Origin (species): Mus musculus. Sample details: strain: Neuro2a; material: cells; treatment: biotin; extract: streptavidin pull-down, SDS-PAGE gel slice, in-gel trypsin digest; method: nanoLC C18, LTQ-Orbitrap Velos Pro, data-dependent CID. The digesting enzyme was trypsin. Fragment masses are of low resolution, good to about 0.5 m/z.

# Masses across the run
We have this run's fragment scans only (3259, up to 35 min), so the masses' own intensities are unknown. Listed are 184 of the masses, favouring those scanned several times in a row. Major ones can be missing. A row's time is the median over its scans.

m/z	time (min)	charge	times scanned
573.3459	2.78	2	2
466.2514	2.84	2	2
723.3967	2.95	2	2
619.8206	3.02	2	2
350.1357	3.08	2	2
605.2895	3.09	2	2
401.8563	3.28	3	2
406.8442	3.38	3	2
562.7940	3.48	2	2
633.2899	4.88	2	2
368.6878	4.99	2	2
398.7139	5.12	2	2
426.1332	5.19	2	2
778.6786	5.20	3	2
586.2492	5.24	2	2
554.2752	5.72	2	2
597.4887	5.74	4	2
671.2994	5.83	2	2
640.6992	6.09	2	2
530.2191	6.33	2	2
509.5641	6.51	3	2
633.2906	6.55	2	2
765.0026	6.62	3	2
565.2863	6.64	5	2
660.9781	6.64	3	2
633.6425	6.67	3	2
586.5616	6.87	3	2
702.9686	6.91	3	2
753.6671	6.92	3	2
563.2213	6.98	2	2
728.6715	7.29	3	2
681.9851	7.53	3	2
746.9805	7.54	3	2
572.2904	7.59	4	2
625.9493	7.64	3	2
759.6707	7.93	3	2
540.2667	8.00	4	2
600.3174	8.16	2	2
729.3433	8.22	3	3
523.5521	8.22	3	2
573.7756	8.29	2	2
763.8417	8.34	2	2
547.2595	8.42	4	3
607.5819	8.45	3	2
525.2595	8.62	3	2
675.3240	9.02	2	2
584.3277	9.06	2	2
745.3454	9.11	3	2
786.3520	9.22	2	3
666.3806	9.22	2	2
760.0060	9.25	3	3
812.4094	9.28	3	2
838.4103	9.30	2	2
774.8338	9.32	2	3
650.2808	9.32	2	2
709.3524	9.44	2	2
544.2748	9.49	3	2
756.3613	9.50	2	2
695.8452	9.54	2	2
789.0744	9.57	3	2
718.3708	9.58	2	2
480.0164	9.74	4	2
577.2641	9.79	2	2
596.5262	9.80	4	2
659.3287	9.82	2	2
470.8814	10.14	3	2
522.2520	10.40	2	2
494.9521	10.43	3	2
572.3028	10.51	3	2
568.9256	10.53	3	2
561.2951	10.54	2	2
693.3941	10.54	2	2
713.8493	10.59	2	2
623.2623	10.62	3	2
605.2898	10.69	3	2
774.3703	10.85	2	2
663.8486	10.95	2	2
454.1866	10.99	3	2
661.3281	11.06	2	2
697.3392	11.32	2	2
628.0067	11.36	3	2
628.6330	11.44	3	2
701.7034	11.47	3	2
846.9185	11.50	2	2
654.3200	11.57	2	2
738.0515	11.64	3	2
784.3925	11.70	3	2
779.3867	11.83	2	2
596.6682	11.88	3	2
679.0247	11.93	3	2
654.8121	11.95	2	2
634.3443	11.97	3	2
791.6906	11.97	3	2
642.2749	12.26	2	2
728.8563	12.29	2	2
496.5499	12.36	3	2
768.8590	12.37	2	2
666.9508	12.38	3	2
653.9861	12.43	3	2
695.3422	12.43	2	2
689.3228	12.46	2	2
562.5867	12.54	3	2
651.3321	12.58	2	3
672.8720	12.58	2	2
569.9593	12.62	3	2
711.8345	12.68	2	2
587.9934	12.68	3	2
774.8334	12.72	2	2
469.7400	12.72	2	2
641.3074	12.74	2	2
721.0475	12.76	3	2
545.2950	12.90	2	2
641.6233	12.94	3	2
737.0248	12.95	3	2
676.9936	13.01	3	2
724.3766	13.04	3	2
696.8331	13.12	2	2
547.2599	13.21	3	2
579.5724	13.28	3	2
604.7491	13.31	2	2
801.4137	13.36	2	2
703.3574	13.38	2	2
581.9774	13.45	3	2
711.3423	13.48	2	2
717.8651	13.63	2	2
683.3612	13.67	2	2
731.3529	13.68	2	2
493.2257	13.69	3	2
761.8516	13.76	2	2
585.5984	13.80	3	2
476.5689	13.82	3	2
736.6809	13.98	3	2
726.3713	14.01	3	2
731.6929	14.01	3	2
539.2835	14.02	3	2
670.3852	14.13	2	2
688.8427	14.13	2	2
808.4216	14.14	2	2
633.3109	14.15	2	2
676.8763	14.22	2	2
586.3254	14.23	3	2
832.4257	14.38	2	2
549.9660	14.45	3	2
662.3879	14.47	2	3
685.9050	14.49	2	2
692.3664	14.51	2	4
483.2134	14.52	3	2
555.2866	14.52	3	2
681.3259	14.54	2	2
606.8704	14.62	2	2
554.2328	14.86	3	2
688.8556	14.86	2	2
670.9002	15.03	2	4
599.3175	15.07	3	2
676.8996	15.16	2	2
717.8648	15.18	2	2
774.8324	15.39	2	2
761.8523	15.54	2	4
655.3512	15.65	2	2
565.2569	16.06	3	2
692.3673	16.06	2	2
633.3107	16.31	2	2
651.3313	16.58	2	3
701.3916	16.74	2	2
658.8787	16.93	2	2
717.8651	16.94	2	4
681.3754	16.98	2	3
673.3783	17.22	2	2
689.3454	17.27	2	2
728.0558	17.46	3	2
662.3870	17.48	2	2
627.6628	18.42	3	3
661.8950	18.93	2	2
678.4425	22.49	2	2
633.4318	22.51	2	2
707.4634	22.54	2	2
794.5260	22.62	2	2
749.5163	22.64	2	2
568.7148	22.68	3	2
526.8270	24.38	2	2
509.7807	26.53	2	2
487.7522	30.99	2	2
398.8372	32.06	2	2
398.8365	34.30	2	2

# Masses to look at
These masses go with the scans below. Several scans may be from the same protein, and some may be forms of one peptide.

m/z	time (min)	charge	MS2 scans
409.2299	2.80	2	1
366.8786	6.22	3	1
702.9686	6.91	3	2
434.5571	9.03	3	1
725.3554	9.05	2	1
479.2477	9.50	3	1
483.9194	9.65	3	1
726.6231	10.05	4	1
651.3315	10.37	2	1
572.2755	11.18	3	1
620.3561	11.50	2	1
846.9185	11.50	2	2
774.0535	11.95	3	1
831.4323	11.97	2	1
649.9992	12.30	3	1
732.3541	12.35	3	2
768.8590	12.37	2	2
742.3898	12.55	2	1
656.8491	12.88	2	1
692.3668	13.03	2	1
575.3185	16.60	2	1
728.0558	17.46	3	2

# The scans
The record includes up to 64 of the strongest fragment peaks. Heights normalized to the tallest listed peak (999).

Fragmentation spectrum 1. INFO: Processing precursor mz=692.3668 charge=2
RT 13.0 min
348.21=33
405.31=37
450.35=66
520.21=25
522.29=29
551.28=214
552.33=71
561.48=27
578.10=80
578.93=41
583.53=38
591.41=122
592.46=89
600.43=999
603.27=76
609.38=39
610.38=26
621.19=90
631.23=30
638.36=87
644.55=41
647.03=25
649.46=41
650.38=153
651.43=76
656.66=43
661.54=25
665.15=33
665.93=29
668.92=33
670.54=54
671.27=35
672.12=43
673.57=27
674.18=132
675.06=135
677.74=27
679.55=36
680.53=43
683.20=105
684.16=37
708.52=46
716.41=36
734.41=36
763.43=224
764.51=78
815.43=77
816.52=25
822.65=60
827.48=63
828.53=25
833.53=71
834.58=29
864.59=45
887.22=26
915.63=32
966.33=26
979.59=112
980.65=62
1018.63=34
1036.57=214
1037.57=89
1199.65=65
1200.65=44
Fragment assignments: b3 (348.21), b4 (405.31), y4 (450.35), b5 (520.21), y5 (551.28), y5 13C (552.33), y11-H2O²⁺ (591.41), y11²⁺ (600.43), b6-H2O (603.27), b6 (621.19), y6 (650.38), y6 13C (651.43), precursor-H2O²⁺ (683.20), b7-H2O (716.41), b7 (734.41), y7 (763.43), y7 13C (764.51), b8-H2O (815.43), b8-H2O 13C (816.52), b8 (833.53), b8 13C (834.58), y8 (864.59), y9 (979.59), y9 13C (980.65), y10-H2O (1018.63), y10 (1036.57), y10 13C (1037.57), y11 (1199.65), y11 13C (1200.65)
Ranking:
  ALYGDTLVTGFAR	confident
Source protein: Methylcrotonoyl-CoA carboxylase beta chain, mitochondrial (Mccc2, Q3ULD5)

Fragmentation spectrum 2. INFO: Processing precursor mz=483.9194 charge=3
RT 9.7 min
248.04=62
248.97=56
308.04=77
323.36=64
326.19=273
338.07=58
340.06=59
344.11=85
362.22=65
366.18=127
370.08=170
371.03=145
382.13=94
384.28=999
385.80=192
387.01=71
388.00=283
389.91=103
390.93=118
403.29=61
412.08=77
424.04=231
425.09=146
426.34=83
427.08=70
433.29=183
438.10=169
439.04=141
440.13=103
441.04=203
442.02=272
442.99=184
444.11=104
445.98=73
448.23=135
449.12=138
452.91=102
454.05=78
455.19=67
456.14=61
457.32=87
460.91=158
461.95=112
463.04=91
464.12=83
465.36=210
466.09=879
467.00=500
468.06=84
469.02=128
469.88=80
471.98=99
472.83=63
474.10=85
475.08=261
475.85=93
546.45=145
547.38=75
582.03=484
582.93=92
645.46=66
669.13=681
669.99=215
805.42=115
Fragment assignments: y6²⁺ (323.36), y3 (362.22), y7²⁺ (388.00), b6²⁺ (403.29), y4 (433.29), b3 (448.23), b7²⁺ (452.91), y5 (546.45), y10²⁺ (582.03), y6 (645.46), y11²⁺ (669.13), b6 (805.42)
Ranking:
  IC[+71.0371]C[+57.0215]DLEVLASKK	probable
Source protein: Propionyl-CoA carboxylase beta chain, mitochondrial (Pccb, Q99MN9)

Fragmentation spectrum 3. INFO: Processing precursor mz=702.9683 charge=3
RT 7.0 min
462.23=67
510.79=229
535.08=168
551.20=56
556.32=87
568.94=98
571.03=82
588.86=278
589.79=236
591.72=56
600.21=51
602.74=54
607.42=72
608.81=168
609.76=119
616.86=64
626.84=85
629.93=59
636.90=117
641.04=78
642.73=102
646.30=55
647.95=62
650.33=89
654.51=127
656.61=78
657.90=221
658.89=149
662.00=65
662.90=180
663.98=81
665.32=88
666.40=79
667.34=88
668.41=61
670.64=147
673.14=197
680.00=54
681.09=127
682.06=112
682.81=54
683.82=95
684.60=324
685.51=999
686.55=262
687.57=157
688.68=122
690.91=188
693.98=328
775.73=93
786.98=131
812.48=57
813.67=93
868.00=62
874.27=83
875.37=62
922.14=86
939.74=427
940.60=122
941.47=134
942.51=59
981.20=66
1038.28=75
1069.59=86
Fragment assignments: b6 (600.21), y9²⁺ (616.86), y10²⁺ (667.34), b14²⁺ (786.98), y6 (812.48), y16²⁺ (939.74), y7 (941.47), y7 13C (942.51), y8 (1069.59)
Ranking:
  TQPDSASSTYQENYEQMK	confident
Source protein: Methylcrotonoyl-CoA carboxylase beta chain, mitochondrial (Mccc2, Q3ULD5)

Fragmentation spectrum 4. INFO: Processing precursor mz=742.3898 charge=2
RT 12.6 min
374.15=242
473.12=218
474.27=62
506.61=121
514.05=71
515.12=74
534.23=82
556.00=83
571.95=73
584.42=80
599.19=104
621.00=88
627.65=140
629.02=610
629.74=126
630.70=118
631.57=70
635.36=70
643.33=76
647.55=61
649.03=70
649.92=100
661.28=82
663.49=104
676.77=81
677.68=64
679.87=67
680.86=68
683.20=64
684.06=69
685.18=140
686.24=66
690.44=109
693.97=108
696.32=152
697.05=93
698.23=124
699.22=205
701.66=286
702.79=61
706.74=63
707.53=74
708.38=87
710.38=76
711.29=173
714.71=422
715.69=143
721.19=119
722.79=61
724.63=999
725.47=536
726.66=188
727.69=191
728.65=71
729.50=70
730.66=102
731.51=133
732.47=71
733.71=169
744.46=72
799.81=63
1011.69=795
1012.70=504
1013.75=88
Fragment assignments: none made
Ranking: no peptide assigned

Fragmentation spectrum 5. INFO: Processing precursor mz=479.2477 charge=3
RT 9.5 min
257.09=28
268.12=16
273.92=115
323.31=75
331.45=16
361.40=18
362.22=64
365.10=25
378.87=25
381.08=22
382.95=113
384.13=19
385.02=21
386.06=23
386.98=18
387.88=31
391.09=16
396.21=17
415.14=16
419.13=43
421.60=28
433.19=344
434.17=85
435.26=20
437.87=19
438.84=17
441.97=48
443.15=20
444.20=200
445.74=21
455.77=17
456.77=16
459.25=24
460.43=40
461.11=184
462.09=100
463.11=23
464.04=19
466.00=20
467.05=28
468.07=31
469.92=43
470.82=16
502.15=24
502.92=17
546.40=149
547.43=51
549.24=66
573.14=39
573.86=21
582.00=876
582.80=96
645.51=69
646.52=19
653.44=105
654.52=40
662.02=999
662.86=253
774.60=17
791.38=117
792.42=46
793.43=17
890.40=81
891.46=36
Relative to scan 2, this peptide measures about 14.02 Da lighter. Recurring here: scan 2's y3, y4, y5, y6²⁺ and y10²⁺. Shifted by that mass, divided by the ion's charge: that scan's b6 to 791.38, b7²⁺ to 445.74, y11²⁺ to 662.02.
Fragment assignments: y5²⁺ (273.92), y6²⁺ (323.31), y3 (362.22), y4 (433.19), y8²⁺ (444.20), b7²⁺ (445.74), y5 (546.40), y5 13C (547.43), b4 (549.24), y10²⁺ (582.00), y11²⁺ (662.02), b6 (791.38), b6 13C (792.42), b7 (890.40), b7 13C (891.46)
Ranking:
  IC[+57.0215]C[+57.0215]DLEVLASKK	confident
Source protein: Propionyl-CoA carboxylase beta chain, mitochondrial (Pccb, Q99MN9)

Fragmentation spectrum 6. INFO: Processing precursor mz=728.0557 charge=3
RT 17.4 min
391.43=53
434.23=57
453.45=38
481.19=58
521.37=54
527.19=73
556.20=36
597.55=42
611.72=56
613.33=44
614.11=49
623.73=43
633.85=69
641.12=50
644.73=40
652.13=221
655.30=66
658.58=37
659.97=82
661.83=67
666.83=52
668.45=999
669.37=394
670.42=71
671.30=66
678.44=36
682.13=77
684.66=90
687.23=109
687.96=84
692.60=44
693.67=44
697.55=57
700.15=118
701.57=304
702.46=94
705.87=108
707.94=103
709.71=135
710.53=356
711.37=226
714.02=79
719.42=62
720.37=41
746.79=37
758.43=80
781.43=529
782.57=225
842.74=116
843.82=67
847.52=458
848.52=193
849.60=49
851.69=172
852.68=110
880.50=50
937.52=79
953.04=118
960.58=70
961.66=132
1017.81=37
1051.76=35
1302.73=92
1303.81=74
Fragment assignments: y4 (434.23), b4 (481.19), y5 (521.37), b13²⁺ (652.13), y6 or y13²⁺ (668.45), b14²⁺ (701.57), y7 (781.43), y7 13C (782.57), y17-H2O²⁺ (842.74), b8 (847.52), b8 13C (848.52), y17²⁺ (851.69), y8 (880.50), y9 (937.52), b9 (960.58), y19²⁺ (961.66), b10 (1017.81), y10 (1051.76), b13 (1302.73), b13 13C (1303.81)
Ranking:
  IFGYPVGIIGNNGVLFSESAK	confident
Source protein: Methylcrotonoyl-CoA carboxylase beta chain, mitochondrial (Mccc2, Q3ULD5)

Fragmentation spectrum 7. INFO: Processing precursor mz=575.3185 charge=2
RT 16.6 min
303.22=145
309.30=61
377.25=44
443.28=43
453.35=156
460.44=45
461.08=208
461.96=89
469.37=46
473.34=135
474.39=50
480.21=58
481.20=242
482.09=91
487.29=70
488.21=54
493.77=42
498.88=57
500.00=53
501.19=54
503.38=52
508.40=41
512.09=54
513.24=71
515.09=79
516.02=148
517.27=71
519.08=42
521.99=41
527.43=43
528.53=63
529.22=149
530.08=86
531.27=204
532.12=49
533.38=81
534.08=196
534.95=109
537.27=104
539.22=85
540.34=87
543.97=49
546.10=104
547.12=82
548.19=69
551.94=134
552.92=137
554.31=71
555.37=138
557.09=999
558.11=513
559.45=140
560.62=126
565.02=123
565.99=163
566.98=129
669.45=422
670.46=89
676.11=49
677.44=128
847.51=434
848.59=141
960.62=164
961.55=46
Fragment assignments: y3 (303.22), a4 (453.35), y5 (473.34), y5 13C (474.39), b4 (481.20), b4 13C (482.09), y6-NH3 (555.37), y7 (669.45), y7 13C (670.46), b6 (677.44), b8 (847.51), b8 13C (848.59), b9 (960.62), b9 13C (961.55)
Ranking:
  IFGYPVGIIGN	possible
Source protein: Methylcrotonoyl-CoA carboxylase beta chain, mitochondrial (Mccc2, Q3ULD5), if the peptide is right

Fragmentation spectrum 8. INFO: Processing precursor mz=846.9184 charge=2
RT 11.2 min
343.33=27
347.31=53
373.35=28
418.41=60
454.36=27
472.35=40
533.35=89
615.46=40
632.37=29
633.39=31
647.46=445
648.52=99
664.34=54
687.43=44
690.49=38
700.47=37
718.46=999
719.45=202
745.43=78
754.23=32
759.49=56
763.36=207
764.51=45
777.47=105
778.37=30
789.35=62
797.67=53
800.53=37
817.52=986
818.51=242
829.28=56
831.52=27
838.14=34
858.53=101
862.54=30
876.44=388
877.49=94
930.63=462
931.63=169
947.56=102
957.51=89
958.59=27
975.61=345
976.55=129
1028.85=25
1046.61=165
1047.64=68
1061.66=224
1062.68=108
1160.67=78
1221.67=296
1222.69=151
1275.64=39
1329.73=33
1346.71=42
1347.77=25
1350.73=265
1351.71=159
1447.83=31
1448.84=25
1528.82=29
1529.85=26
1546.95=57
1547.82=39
Fragment assignments: b4 (343.33), y3 (347.31), y4 (418.41), b5-H2O (454.36), b5 (472.35), y5 (533.35), b6 (632.37), y6 (647.46), y6 13C (648.52), y7-H2O (700.47), y7 (718.46), y7 13C (719.45), b7-H2O (745.43), b7 (763.36), b7 13C (764.51), y15²⁺ (797.67), y8-NH3 (800.53), y8 (817.52), y8 13C (818.51), precursor-H2O²⁺ (838.14), b8-H2O (858.53), b8 (876.44), b8 13C (877.49), y9 (930.63), y9 13C (931.63), a9 (947.56), b9-H2O (957.51), b9-H2O 13C (958.59), b9 (975.61), b9 13C (976.55), b10 (1046.61), b10 13C (1047.64), y10 (1061.66), y10 13C (1062.68), b11 (1160.67), y11 (1221.67), y11 13C (1222.69), b12 (1275.64), b13-NH3 (1329.73), b13 (1346.71), b13 13C (1347.77), y12 (1350.73), y12 13C (1351.71), b14 (1447.83), b14 13C (1448.84), b15-H2O (1528.82), b15 (1546.95), b15 13C (1547.82)
Ranking:
  VSGVEC[+57.0215]MIVANDATVK	confident
Source protein: Methylcrotonoyl-CoA carboxylase beta chain, mitochondrial (Mccc2, Q3ULD5)

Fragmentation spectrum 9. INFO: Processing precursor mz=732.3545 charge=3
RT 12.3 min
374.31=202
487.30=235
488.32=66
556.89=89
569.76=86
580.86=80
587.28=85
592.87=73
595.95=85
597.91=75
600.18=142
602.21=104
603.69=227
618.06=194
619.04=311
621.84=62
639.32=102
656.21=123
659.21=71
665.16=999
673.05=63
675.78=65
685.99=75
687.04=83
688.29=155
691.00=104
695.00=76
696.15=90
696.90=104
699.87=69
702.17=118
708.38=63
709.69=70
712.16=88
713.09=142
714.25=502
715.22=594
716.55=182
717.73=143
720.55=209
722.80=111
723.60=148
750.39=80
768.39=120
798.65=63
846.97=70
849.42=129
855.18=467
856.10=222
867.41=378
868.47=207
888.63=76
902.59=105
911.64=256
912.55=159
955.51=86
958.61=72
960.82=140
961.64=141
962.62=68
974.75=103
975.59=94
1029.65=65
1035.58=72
Fragment assignments: y3 (374.31), y4 (487.30), y4 13C (488.32), y10²⁺ (580.86), b7-H2O (587.28), b13²⁺ (619.04), y12²⁺ (665.16), y6 or y13²⁺ (714.25), b8 (768.39), b9-H2O (849.42), b17²⁺ (855.18), b9 (867.41), b9 13C (868.47), y17²⁺ (888.63), b18-H2O²⁺ (902.59), b18²⁺ (911.64), y8 (958.61), y19²⁺ (974.75), y9 (1029.65), b11 (1035.58)
Ranking:
  SC[+57.0215]TAGGAYVPAMADENIIVQK	confident
Source protein: Methylcrotonoyl-CoA carboxylase beta chain, mitochondrial (Mccc2, Q3ULD5)

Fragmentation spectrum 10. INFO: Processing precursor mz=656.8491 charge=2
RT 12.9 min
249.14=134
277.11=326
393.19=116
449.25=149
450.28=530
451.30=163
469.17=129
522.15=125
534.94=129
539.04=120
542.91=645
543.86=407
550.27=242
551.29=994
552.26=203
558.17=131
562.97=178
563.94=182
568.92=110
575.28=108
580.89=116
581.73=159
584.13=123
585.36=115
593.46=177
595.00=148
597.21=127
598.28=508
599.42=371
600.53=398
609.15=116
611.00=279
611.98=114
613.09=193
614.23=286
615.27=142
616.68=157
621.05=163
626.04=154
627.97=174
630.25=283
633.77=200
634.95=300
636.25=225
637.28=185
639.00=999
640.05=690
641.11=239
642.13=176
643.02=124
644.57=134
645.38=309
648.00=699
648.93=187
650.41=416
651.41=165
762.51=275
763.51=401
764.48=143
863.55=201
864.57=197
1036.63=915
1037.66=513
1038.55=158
Relative to scan 1, the neutral mass is about 71.04 Da lighter. Recurring here: scan 1's y4, y5, y6, y7, y8, y10 and y11²⁺. Moved by the same mass: scan 1's b3 to 277.11 (b2 here), b5 to 449.25 (b4 here), b6 to 550.27 (b5 here), b8 to 762.51 (b7 here).
Fragment assignments: a2 (249.14), b2 (277.11), y3 (393.19), b4 (449.25), y4 (450.28), y4 13C (451.30), b5 (550.27), y5 (551.29), y5 13C (552.26), y11²⁺ (600.53), b6-H2O (645.38), precursor-H2O²⁺ (648.00), y6 (650.41), y6 13C (651.41), b7 (762.51), y7 (763.51), y7 13C (764.48), b8 (863.55), y8 (864.57), y10 (1036.63), y10 13C (1037.66)
Ranking:
  LYGDTLVTGFAR	confident
Source protein: Methylcrotonoyl-CoA carboxylase beta chain, mitochondrial (Mccc2, Q3ULD5)

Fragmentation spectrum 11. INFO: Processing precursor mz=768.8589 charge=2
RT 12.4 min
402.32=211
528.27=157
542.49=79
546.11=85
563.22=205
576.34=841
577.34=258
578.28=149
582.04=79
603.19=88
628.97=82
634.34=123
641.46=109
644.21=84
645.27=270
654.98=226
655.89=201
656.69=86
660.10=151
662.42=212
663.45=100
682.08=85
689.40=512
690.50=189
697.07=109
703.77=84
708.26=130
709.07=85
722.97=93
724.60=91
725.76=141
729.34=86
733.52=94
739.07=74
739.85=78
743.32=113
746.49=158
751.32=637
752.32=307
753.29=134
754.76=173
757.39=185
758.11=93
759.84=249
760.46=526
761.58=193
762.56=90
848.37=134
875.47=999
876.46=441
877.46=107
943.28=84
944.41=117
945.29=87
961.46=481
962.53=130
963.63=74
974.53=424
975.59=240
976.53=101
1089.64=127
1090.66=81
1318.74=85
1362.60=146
Fragment assignments: y3 (402.32), b5 (563.22), y4 (576.34), y4 13C (577.34), a6 (634.34), b6-H2O (644.21), b6-NH3 (645.27), y11²⁺ (660.10), b6 (662.42), b6 13C (663.45), y5 (689.40), y5 13C (690.50), y12²⁺ (733.52), precursor-H2O²⁺ (759.84), y6 (760.46), y6 13C (761.58), b8 (848.37), y7 (875.47), y7 13C (876.46), b9-NH3 (944.41), b9-NH3 13C (945.29), b9 (961.46), b9 13C (962.53), y8 (974.53), y8 13C (975.59), y9 (1089.64), y9 13C (1090.66), y11 (1318.74), b12 (1362.60)
Ranking:
  AFDNDVDALC[+71.0371]NLR	probable
Source protein: Propionyl-CoA carboxylase beta chain, mitochondrial (Pccb, Q99MN9)

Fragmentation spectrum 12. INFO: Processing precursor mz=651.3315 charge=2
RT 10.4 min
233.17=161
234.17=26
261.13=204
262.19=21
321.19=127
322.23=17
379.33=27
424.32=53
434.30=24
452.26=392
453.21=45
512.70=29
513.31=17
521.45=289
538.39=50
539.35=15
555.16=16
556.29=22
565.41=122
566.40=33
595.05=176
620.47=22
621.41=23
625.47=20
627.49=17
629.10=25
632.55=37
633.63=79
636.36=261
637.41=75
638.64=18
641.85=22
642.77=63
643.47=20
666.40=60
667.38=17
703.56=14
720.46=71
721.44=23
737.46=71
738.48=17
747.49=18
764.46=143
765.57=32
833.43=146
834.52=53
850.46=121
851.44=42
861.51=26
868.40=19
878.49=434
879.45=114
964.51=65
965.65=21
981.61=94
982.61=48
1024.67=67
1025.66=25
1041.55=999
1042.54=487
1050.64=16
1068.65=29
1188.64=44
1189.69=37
Fragment assignments: a2 (233.17), y2 (234.17), b2 (261.13), y3 (321.19), b3 (424.32), y4-H2O (434.30), y4 (452.26), y4 13C (453.21), y9²⁺ (521.45), b4 (538.39), b4 13C (539.35), y5 (565.41), y5 13C (566.40), y10²⁺ (595.05), y6 (636.36), y6 13C (637.41), b5 (666.40), b5 13C (667.38), b6-NH3 (720.46), b6-NH3 13C (721.44), b6 (737.46), b6 13C (738.48), y7 (764.46), y7 13C (765.57), b7-NH3 (833.43), b7-NH3 13C (834.52), b7 (850.46), b7 13C (851.44), y8-NH3 (861.51), y8 (878.49), y8 13C (879.45), b8-NH3 (964.51), b8-NH3 13C (965.65), b8 (981.61), b8 13C (982.61), y9 (1041.55), y9 13C (1042.54), b9 (1068.65), y10 (1188.64), y10 13C (1189.69)
Ranking:
  IFYNQAIMSSK	confident
Source protein: Methylcrotonoyl-CoA carboxylase beta chain, mitochondrial (Mccc2, Q3ULD5)

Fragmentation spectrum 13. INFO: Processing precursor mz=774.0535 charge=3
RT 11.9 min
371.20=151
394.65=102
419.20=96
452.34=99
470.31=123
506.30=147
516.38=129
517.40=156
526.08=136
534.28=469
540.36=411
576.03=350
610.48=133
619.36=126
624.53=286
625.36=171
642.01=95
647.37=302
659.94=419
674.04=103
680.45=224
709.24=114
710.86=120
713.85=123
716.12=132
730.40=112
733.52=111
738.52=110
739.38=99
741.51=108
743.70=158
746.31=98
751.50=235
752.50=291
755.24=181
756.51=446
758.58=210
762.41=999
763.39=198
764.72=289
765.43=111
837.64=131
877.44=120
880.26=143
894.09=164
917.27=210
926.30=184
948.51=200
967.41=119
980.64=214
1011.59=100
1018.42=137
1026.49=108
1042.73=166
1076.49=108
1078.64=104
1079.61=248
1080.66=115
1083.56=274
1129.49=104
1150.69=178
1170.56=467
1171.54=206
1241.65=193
Fragment assignments: b4 (371.20), b5-H2O (452.34), b5 (470.31), y5 (534.28), b11²⁺ (540.36), b12²⁺ (576.03), b13-H2O²⁺ (610.48), b13²⁺ (619.36), y6 (647.37), y7 (762.41), y7 13C (763.39), b17²⁺ (837.64), b18²⁺ (894.09), y18²⁺ (926.30), b10 (980.64), y9 (1026.49), b11 (1079.61), b11 13C (1080.66), y10 (1083.56), b12 (1150.69), y11 (1170.56), y11 13C (1171.54), y12 (1241.65)
Ranking:
  TVGIVGNQPNVASGC[+47.9847]LDINSSVK	possible
Source protein: Propionyl-CoA carboxylase beta chain, mitochondrial (Pccb, Q99MN9), if the peptide is right

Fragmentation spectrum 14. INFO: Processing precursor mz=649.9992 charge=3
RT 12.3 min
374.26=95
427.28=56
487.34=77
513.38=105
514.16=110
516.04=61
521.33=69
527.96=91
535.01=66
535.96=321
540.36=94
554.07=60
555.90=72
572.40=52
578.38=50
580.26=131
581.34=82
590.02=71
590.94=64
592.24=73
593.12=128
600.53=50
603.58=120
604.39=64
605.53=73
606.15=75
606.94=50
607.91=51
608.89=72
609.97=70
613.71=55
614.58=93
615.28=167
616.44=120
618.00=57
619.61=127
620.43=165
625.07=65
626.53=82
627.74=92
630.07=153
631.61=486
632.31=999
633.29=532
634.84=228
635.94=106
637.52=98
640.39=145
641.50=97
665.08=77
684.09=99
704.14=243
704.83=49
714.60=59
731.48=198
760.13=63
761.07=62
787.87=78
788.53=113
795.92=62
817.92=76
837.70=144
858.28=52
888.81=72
Against scan 9, the neutral mass is about 247.07 Da lighter. The peaks in common include that scan's y3 and y12²⁺. Shifted by that mass, divided by the ion's charge: scan 9's b8 to 521.33 (b6 here), b9 to 620.43 (b7 here), b11 to 788.53 (b9 here), b17²⁺ to 731.48 (b15²⁺ here).
Fragment assignments: y3 (374.26), b6 (521.33), y5 (600.53), b7 (620.43), y12²⁺ (665.08), b15²⁺ (731.48), b9 (788.53), b17²⁺ (837.70)
Ranking:
  TAGGAYVPAMADENIIVQK	probable
Source protein: Methylcrotonoyl-CoA carboxylase beta chain, mitochondrial (Mccc2, Q3ULD5)

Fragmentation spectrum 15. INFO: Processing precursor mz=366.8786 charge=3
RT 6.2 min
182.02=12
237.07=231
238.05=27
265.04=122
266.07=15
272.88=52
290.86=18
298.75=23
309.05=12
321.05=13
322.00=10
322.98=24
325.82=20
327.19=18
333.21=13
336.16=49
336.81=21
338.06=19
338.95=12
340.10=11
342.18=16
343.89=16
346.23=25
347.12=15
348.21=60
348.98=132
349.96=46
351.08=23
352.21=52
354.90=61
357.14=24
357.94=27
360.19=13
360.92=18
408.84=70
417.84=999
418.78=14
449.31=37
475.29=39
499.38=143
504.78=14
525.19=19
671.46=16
Fragment assignments: a2 (237.07), b2 (265.04), y6²⁺ (336.16), y3-NH3 (357.14), y7²⁺ (417.84), y4 (475.29), y8²⁺ (499.38)
Ranking:
  TYYPVTVKK	probable
Source protein: Methylcrotonoyl-CoA carboxylase beta chain, mitochondrial (Mccc2, Q3ULD5)

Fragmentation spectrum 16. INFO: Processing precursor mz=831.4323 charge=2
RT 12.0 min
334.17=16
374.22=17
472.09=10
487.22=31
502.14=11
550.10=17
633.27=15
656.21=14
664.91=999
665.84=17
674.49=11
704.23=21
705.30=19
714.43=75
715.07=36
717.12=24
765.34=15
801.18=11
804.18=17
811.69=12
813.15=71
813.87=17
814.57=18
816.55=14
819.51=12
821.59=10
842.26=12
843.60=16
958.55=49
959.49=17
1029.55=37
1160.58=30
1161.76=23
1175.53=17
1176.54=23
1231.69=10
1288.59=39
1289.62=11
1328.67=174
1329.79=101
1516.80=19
Compared with scan 14, the neutral mass is about 286.13 Da lighter. Recurring here: scan 14's y3 and y12²⁺. Shifted by that mass: that scan's b7 to 334.17 (b3 here).
Fragment assignments: b3 (334.17), y3 (374.22), y4 (487.22), y12²⁺ (664.91), b7 (704.23), y6 (714.43), y8 (958.55), y8 13C (959.49), y9 (1029.55), y10 (1160.58), y10 13C (1161.76), b11 (1175.53), b12 (1288.59), b12 13C (1289.62), y12 (1328.67), y12 13C (1329.79)
Ranking:
  AYVPAMADENIIVQK	confident
Source protein: Methylcrotonoyl-CoA carboxylase beta chain, mitochondrial (Mccc2, Q3ULD5)

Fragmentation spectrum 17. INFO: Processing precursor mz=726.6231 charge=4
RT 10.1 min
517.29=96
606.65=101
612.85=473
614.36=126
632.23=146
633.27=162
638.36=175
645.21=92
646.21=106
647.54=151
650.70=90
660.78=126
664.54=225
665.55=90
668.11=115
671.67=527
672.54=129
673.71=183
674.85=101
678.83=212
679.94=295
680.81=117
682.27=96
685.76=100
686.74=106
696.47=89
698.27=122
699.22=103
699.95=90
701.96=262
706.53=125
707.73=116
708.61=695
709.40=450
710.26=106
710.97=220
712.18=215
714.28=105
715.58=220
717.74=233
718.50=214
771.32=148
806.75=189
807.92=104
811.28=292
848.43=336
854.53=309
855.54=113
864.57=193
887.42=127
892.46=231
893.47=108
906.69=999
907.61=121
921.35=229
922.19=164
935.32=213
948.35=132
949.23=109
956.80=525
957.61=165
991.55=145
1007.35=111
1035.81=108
Fragment assignments: b6 (632.23), y6 (671.67), y6 13C (672.54), y15²⁺ (806.75), y23³⁺ (854.53), b8 (892.46), b8 13C (893.47), y18²⁺ (956.80), b9 (991.55)
Ranking:
  VSGVEC[+57.0215]M[+15.9949]IVANDATVKGGTYYPVTVKK via the M+1 peak	confident
Source protein: Methylcrotonoyl-CoA carboxylase beta chain, mitochondrial (Mccc2, Q3ULD5)

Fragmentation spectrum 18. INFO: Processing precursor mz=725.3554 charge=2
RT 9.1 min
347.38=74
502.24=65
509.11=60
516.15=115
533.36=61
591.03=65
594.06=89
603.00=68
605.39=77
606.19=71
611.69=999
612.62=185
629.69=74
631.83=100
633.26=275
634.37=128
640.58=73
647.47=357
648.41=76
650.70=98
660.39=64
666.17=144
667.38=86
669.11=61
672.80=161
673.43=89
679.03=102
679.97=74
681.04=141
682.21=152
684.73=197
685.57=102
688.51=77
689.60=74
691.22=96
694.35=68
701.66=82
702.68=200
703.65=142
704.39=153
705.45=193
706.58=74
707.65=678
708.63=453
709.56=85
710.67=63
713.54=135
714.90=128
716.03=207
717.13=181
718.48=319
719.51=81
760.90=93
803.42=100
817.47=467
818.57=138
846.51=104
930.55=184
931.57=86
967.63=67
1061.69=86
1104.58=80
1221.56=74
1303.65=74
Compared with scan 8, the neutral mass is about 243.13 Da lighter. Recurring here: that scan's y3, y5, y6, y7, y8, y9, y10 and y11. Moved by the same mass: that scan's b8 to 633.26 (b5 here), b10 to 803.42 (b7 here), b15 to 1303.65 (b12 here).
Fragment assignments: y3 (347.38), b4-H2O (502.24), y5 (533.36), a5 (605.39), y11²⁺ (611.69), b5 (633.26), b5 13C (634.37), y6 (647.47), y6 13C (648.41), a6 (704.39), y7 (718.48), y7 13C (719.51), b7 (803.42), y8 (817.47), y8 13C (818.57), y9 (930.55), y9 13C (931.57), y10 (1061.69), y11 (1221.56), b12 (1303.65)
Ranking:
  VEC[+57.0215]MIVANDATVK	confident
Source protein: Methylcrotonoyl-CoA carboxylase beta chain, mitochondrial (Mccc2, Q3ULD5)

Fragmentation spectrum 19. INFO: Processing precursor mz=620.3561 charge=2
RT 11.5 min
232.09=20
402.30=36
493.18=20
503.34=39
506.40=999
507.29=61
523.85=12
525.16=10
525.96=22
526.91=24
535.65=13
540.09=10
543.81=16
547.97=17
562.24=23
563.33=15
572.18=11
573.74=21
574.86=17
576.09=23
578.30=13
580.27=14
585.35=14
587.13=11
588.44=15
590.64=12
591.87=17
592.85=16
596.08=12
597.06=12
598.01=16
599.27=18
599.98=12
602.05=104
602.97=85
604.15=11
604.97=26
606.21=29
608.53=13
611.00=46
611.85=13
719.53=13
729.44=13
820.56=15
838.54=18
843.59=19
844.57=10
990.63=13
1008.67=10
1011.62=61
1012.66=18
Fragment assignments: y2 (232.09), y4 (402.30), y5 (503.34), y11²⁺ (506.40), y11 (1011.62), y11 13C (1012.66)
Ranking:
  EVPAGGIITGIGR	confident
Source protein: Methylcrotonoyl-CoA carboxylase beta chain, mitochondrial (Mccc2, Q3ULD5)

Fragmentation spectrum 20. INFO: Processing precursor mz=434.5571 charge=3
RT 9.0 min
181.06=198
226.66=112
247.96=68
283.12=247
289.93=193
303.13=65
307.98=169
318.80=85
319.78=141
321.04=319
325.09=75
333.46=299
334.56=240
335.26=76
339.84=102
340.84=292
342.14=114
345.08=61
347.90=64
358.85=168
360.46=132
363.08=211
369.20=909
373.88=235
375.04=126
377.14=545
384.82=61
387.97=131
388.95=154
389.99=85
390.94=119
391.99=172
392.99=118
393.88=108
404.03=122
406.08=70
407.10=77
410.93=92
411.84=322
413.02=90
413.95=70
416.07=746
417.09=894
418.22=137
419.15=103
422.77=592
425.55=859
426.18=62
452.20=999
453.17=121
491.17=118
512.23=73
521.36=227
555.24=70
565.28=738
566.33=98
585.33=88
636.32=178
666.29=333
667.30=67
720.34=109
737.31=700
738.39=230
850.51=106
Same neutral mass as scan 12, at another charge. The peaks in common include scan 12's b5, b6, b7, y3, y4, y5, y6 and y9²⁺.
Fragment assignments: y4²⁺ (226.66), y5²⁺ (283.12), y3-H2O (303.13), y6²⁺ (318.80), y3 (321.04), b6²⁺ (369.20), b7²⁺ (425.55), y4 (452.20), y4 13C (453.17), b8²⁺ (491.17), y9-H2O²⁺ (512.23), y9²⁺ (521.36), y5 (565.28), y5 13C (566.33), y6 (636.32), b5 (666.29), b5 13C (667.30), b6 (737.31), b6 13C (738.39), b7 (850.51)
Ranking:
  IFYNQAIMSSK	confident
Source protein: Methylcrotonoyl-CoA carboxylase beta chain, mitochondrial (Mccc2, Q3ULD5)

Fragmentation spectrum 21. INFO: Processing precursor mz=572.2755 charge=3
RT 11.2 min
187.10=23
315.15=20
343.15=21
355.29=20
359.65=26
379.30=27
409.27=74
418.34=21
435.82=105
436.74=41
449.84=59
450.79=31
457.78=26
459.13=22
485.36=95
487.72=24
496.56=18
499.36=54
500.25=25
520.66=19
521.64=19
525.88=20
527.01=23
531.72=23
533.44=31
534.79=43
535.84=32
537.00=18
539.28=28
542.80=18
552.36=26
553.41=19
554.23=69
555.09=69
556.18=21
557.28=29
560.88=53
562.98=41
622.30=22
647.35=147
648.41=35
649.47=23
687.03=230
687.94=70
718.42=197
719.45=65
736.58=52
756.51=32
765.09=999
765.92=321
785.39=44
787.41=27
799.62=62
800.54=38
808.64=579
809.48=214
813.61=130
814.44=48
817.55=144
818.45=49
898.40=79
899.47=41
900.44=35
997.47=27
Relative to scan 8, the neutral mass is about 21.98 Da heavier. The peaks in common include scan 8's b4, y4, y5, y6, y7 and y8. Moved by the same mass, divided by the ion's charge: that scan's b7 to 785.39, b8 to 898.40, b9 to 997.47, y15²⁺ to 808.64.
Fragment assignments: b2 (187.10), b4 (343.15), y8²⁺ (409.27), y4 (418.34), b8²⁺ (449.84), b9²⁺ (499.36), y5 (533.44), b10²⁺ (534.79), y6 (647.35), y6 13C (648.41), y12²⁺ (687.03), y7 (718.42), y7 13C (719.45), y13²⁺ (736.58), y14²⁺ (765.09), b7 (785.39), y15²⁺ (808.64), y8 (817.55), y8 13C (818.45), b8 (898.40), b8 13C (899.47), b9 (997.47)
Ranking:
  VSGVEC[+57.0215]MIVANDATVK, carrying a sodium ion in place of a proton (+21.982 Da) at an undetermined site	probable
Source protein: Methylcrotonoyl-CoA carboxylase beta chain, mitochondrial (Mccc2, Q3ULD5)

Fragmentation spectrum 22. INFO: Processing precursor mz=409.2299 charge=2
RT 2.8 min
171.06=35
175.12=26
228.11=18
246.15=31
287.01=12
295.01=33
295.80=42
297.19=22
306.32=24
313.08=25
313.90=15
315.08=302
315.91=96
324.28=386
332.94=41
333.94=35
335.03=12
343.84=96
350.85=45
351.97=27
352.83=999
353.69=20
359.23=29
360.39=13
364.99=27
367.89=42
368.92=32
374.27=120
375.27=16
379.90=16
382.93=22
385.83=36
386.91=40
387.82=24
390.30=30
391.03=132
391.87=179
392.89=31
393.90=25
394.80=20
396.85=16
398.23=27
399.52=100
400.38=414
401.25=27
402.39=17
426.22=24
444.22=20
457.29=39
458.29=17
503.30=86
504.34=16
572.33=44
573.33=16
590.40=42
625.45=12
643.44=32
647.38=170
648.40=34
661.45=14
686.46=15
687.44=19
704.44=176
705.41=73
Fragment assignments: b2 (171.06), y1 (175.12), y2 (246.15), b4-H2O (297.19), b4 (315.08), y6²⁺ (324.28), y7-H2O²⁺ (343.84), y7²⁺ (352.83), y3 (374.27), y3 13C (375.27), precursor-H2O²⁺ (400.38), b5-H2O (426.22), b5 (444.22), y4 (503.30), y4 13C (504.34), y5 (590.40), b7 (643.44), y6 (647.38), y6 13C (648.40), y7 (704.44), y7 13C (705.41)
Ranking:
  LGGSEKAR	confident
Source protein: Methylcrotonoyl-CoA carboxylase beta chain, mitochondrial (Mccc2, Q3ULD5)

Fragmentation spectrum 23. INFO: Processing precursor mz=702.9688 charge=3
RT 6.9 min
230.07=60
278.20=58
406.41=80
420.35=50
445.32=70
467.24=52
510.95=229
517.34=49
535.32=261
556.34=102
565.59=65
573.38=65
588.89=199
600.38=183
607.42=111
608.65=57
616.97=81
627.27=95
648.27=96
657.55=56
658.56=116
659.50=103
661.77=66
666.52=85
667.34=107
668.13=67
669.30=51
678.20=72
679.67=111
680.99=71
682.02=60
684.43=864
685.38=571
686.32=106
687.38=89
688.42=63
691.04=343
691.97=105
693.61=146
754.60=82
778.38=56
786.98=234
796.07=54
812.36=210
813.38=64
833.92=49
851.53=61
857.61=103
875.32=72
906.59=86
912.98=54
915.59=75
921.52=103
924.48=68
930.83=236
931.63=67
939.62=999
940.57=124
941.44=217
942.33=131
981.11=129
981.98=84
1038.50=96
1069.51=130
The same precursor as scan 3 and at about the same time. Recurring here: scan 3's b6, b14²⁺, y6, y7, y8, y9²⁺, y10²⁺ and y16²⁺.
Fragment assignments: b2 (230.07), y2 (278.20), b10-H2O²⁺ (510.95), y4-H2O (517.34), y4 (535.32), b6 (600.38), y9²⁺ (616.97), b12²⁺ (648.27), y10²⁺ (667.34), y12²⁺ (754.60), b14²⁺ (786.98), y6 (812.36), y6 13C (813.38), b15²⁺ (851.53), b9 (875.32), b16-H2O²⁺ (906.59), b16²⁺ (915.59), y7-NH3 (924.48), y16²⁺ (939.62), y7 (941.44), y7 13C (942.33), b17²⁺ (981.11), b10 (1038.50), y8 (1069.51)
Ranking:
  TQPDSASSTYQENYEQMK	confident
Source protein: Methylcrotonoyl-CoA carboxylase beta chain, mitochondrial (Mccc2, Q3ULD5)

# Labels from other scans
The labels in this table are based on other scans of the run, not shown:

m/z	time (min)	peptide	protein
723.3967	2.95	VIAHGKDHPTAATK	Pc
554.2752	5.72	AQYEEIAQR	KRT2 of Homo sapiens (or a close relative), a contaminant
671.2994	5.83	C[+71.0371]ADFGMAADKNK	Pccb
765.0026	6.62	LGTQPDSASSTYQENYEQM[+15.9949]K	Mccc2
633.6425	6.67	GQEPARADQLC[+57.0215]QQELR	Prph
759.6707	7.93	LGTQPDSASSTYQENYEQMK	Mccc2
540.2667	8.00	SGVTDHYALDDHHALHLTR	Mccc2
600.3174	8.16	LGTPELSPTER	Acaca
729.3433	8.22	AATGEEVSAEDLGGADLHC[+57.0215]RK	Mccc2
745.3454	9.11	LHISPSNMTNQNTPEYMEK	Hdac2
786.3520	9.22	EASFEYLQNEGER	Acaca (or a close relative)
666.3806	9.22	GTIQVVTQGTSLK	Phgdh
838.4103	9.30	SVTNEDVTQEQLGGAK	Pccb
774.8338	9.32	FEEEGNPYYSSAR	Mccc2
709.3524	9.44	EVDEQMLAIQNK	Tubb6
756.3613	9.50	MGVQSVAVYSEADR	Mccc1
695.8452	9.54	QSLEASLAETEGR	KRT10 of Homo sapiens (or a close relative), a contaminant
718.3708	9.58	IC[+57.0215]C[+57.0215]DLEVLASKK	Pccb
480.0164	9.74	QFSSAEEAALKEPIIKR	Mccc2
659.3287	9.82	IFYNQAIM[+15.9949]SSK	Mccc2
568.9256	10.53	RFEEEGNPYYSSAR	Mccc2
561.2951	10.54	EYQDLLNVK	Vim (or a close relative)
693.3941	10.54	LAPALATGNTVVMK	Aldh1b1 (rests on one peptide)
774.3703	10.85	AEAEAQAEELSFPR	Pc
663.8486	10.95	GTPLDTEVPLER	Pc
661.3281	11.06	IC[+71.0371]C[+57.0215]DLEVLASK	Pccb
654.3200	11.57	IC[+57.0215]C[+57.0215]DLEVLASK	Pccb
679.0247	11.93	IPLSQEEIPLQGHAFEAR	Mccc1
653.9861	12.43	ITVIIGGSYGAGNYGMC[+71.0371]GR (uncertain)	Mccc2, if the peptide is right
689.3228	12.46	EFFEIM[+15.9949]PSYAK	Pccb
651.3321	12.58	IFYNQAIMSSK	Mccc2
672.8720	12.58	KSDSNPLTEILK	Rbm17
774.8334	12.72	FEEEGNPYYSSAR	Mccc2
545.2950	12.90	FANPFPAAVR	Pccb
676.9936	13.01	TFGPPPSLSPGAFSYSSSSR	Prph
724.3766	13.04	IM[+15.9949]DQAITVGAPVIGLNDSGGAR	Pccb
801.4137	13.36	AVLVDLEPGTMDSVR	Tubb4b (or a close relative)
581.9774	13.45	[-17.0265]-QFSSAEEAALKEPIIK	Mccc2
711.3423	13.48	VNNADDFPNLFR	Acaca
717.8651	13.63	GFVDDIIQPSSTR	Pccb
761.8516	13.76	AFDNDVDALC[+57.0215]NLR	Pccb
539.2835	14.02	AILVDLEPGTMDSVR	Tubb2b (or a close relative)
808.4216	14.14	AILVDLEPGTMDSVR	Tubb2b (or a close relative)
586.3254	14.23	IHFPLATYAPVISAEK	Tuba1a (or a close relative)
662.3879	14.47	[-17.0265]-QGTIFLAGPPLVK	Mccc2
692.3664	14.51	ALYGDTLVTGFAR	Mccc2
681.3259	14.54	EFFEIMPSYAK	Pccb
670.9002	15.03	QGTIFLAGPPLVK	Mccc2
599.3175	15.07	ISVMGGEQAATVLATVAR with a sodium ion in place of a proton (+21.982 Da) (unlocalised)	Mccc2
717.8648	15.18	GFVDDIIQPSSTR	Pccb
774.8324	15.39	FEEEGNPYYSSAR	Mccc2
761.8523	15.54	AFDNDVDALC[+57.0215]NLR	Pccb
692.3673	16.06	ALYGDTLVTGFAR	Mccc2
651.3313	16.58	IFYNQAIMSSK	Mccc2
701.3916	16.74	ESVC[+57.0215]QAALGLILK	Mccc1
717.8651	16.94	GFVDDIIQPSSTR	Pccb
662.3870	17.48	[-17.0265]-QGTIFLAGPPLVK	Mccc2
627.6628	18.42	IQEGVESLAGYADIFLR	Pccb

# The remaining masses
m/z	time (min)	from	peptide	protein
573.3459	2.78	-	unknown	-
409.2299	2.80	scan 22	LGGSEKAR	Mccc2
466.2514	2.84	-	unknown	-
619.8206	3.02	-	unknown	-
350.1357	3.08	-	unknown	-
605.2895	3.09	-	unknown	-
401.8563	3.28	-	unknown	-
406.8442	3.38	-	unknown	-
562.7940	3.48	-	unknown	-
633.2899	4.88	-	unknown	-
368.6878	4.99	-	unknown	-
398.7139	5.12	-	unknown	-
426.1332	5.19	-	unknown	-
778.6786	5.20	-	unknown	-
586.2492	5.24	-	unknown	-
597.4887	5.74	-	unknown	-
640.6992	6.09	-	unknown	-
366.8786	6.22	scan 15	TYYPVTVKK	Mccc2
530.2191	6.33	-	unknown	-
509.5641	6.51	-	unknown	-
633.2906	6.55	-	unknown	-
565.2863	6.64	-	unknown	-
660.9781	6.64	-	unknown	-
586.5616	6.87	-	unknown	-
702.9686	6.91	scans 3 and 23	TQPDSASSTYQENYEQMK	Mccc2
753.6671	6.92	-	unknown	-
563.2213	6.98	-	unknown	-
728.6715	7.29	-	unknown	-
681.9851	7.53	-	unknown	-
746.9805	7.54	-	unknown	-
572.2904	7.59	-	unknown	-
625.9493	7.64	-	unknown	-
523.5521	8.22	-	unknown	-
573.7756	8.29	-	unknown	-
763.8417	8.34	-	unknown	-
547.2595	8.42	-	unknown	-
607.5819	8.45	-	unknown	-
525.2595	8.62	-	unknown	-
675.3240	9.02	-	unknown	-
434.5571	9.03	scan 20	IFYNQAIMSSK	Mccc2
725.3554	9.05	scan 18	VEC[+57.0215]MIVANDATVK	Mccc2
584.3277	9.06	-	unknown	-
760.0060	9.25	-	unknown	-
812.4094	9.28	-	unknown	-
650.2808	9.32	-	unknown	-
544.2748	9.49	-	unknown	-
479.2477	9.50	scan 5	IC[+57.0215]C[+57.0215]DLEVLASKK	Pccb
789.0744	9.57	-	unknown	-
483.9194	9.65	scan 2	IC[+71.0371]C[+57.0215]DLEVLASKK	Pccb
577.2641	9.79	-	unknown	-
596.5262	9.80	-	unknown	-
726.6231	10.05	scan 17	VSGVEC[+57.0215]M[+15.9949]IVANDATVKGGTYYPVTVKK via the M+1 peak	Mccc2
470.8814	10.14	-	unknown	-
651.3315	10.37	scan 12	IFYNQAIMSSK	Mccc2
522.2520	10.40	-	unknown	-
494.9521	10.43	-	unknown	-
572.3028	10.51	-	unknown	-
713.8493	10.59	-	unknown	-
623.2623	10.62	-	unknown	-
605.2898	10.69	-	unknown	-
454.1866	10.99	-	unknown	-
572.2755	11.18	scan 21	VSGVEC[+57.0215]MIVANDATVK plus a sodium ion in place of a proton (+21.982 Da), site not determined	Mccc2
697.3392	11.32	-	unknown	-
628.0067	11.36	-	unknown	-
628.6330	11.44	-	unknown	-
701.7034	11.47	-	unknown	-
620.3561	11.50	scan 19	EVPAGGIITGIGR	Mccc2
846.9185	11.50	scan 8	VSGVEC[+57.0215]MIVANDATVK	Mccc2
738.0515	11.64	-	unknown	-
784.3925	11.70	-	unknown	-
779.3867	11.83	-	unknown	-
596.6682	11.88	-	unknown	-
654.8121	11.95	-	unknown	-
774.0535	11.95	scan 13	TVGIVGNQPNVASGC[+47.9847]LDINSSVK (only a guess)	Pccb, if the peptide is right
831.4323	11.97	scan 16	AYVPAMADENIIVQK	Mccc2
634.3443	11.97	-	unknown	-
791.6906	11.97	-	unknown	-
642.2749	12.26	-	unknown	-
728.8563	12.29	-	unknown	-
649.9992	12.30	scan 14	TAGGAYVPAMADENIIVQK	Mccc2
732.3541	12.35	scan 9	SC[+57.0215]TAGGAYVPAMADENIIVQK	Mccc2
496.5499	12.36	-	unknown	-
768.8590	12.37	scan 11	AFDNDVDALC[+71.0371]NLR	Pccb
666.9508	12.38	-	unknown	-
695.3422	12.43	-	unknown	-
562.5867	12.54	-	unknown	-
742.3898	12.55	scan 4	unknown	-
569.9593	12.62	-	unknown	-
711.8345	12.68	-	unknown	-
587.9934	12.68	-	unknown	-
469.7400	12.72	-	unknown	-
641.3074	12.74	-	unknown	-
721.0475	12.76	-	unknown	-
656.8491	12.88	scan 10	LYGDTLVTGFAR	Mccc2
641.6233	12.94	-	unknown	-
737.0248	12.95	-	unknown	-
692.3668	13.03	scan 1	ALYGDTLVTGFAR	Mccc2
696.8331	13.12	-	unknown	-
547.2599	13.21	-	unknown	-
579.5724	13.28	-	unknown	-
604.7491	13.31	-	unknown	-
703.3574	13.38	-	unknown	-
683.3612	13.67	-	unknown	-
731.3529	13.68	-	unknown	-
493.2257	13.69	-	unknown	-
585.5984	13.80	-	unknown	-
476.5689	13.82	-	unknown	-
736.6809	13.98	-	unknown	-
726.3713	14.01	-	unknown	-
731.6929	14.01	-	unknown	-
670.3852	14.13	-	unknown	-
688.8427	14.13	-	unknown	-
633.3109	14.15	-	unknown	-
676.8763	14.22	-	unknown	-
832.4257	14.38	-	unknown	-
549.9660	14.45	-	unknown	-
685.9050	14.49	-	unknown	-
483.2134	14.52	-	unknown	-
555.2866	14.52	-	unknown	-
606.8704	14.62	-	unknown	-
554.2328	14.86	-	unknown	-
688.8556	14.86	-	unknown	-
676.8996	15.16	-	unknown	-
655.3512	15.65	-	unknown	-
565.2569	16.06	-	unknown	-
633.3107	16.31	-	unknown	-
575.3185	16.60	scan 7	IFGYPVGIIGN (only a guess)	Mccc2, if the peptide is right
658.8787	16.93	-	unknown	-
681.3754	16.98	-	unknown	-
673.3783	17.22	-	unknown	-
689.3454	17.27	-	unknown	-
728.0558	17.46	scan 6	IFGYPVGIIGNNGVLFSESAK	Mccc2
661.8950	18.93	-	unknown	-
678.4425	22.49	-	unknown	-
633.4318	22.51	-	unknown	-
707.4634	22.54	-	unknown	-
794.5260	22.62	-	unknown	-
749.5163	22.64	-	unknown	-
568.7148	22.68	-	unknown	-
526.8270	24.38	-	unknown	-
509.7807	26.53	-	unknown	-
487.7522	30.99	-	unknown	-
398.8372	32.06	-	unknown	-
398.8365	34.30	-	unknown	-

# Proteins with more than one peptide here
- Scans 1, 3, 6, 8, 9, 10, 12, 14, 15, 16, 17, 18, 19, 20, 21, 22 and 23: 14 peptides of Methylcrotonoyl-CoA carboxylase beta chain, mitochondrial (Mccc2, Q3ULD5). These scans cover residues 33-50, 65-72, 113-152, 194-204, 215-235 and 349-382 of its 563 residues. Scan 7 may belong here too.
- Scans 2, 5 and 11: 2 peptides of Propionyl-CoA carboxylase beta chain, mitochondrial (Pccb, Q99MN9). These scans cover residues 262-274 and 517-528 of its 541 residues. Scan 13 may belong here too.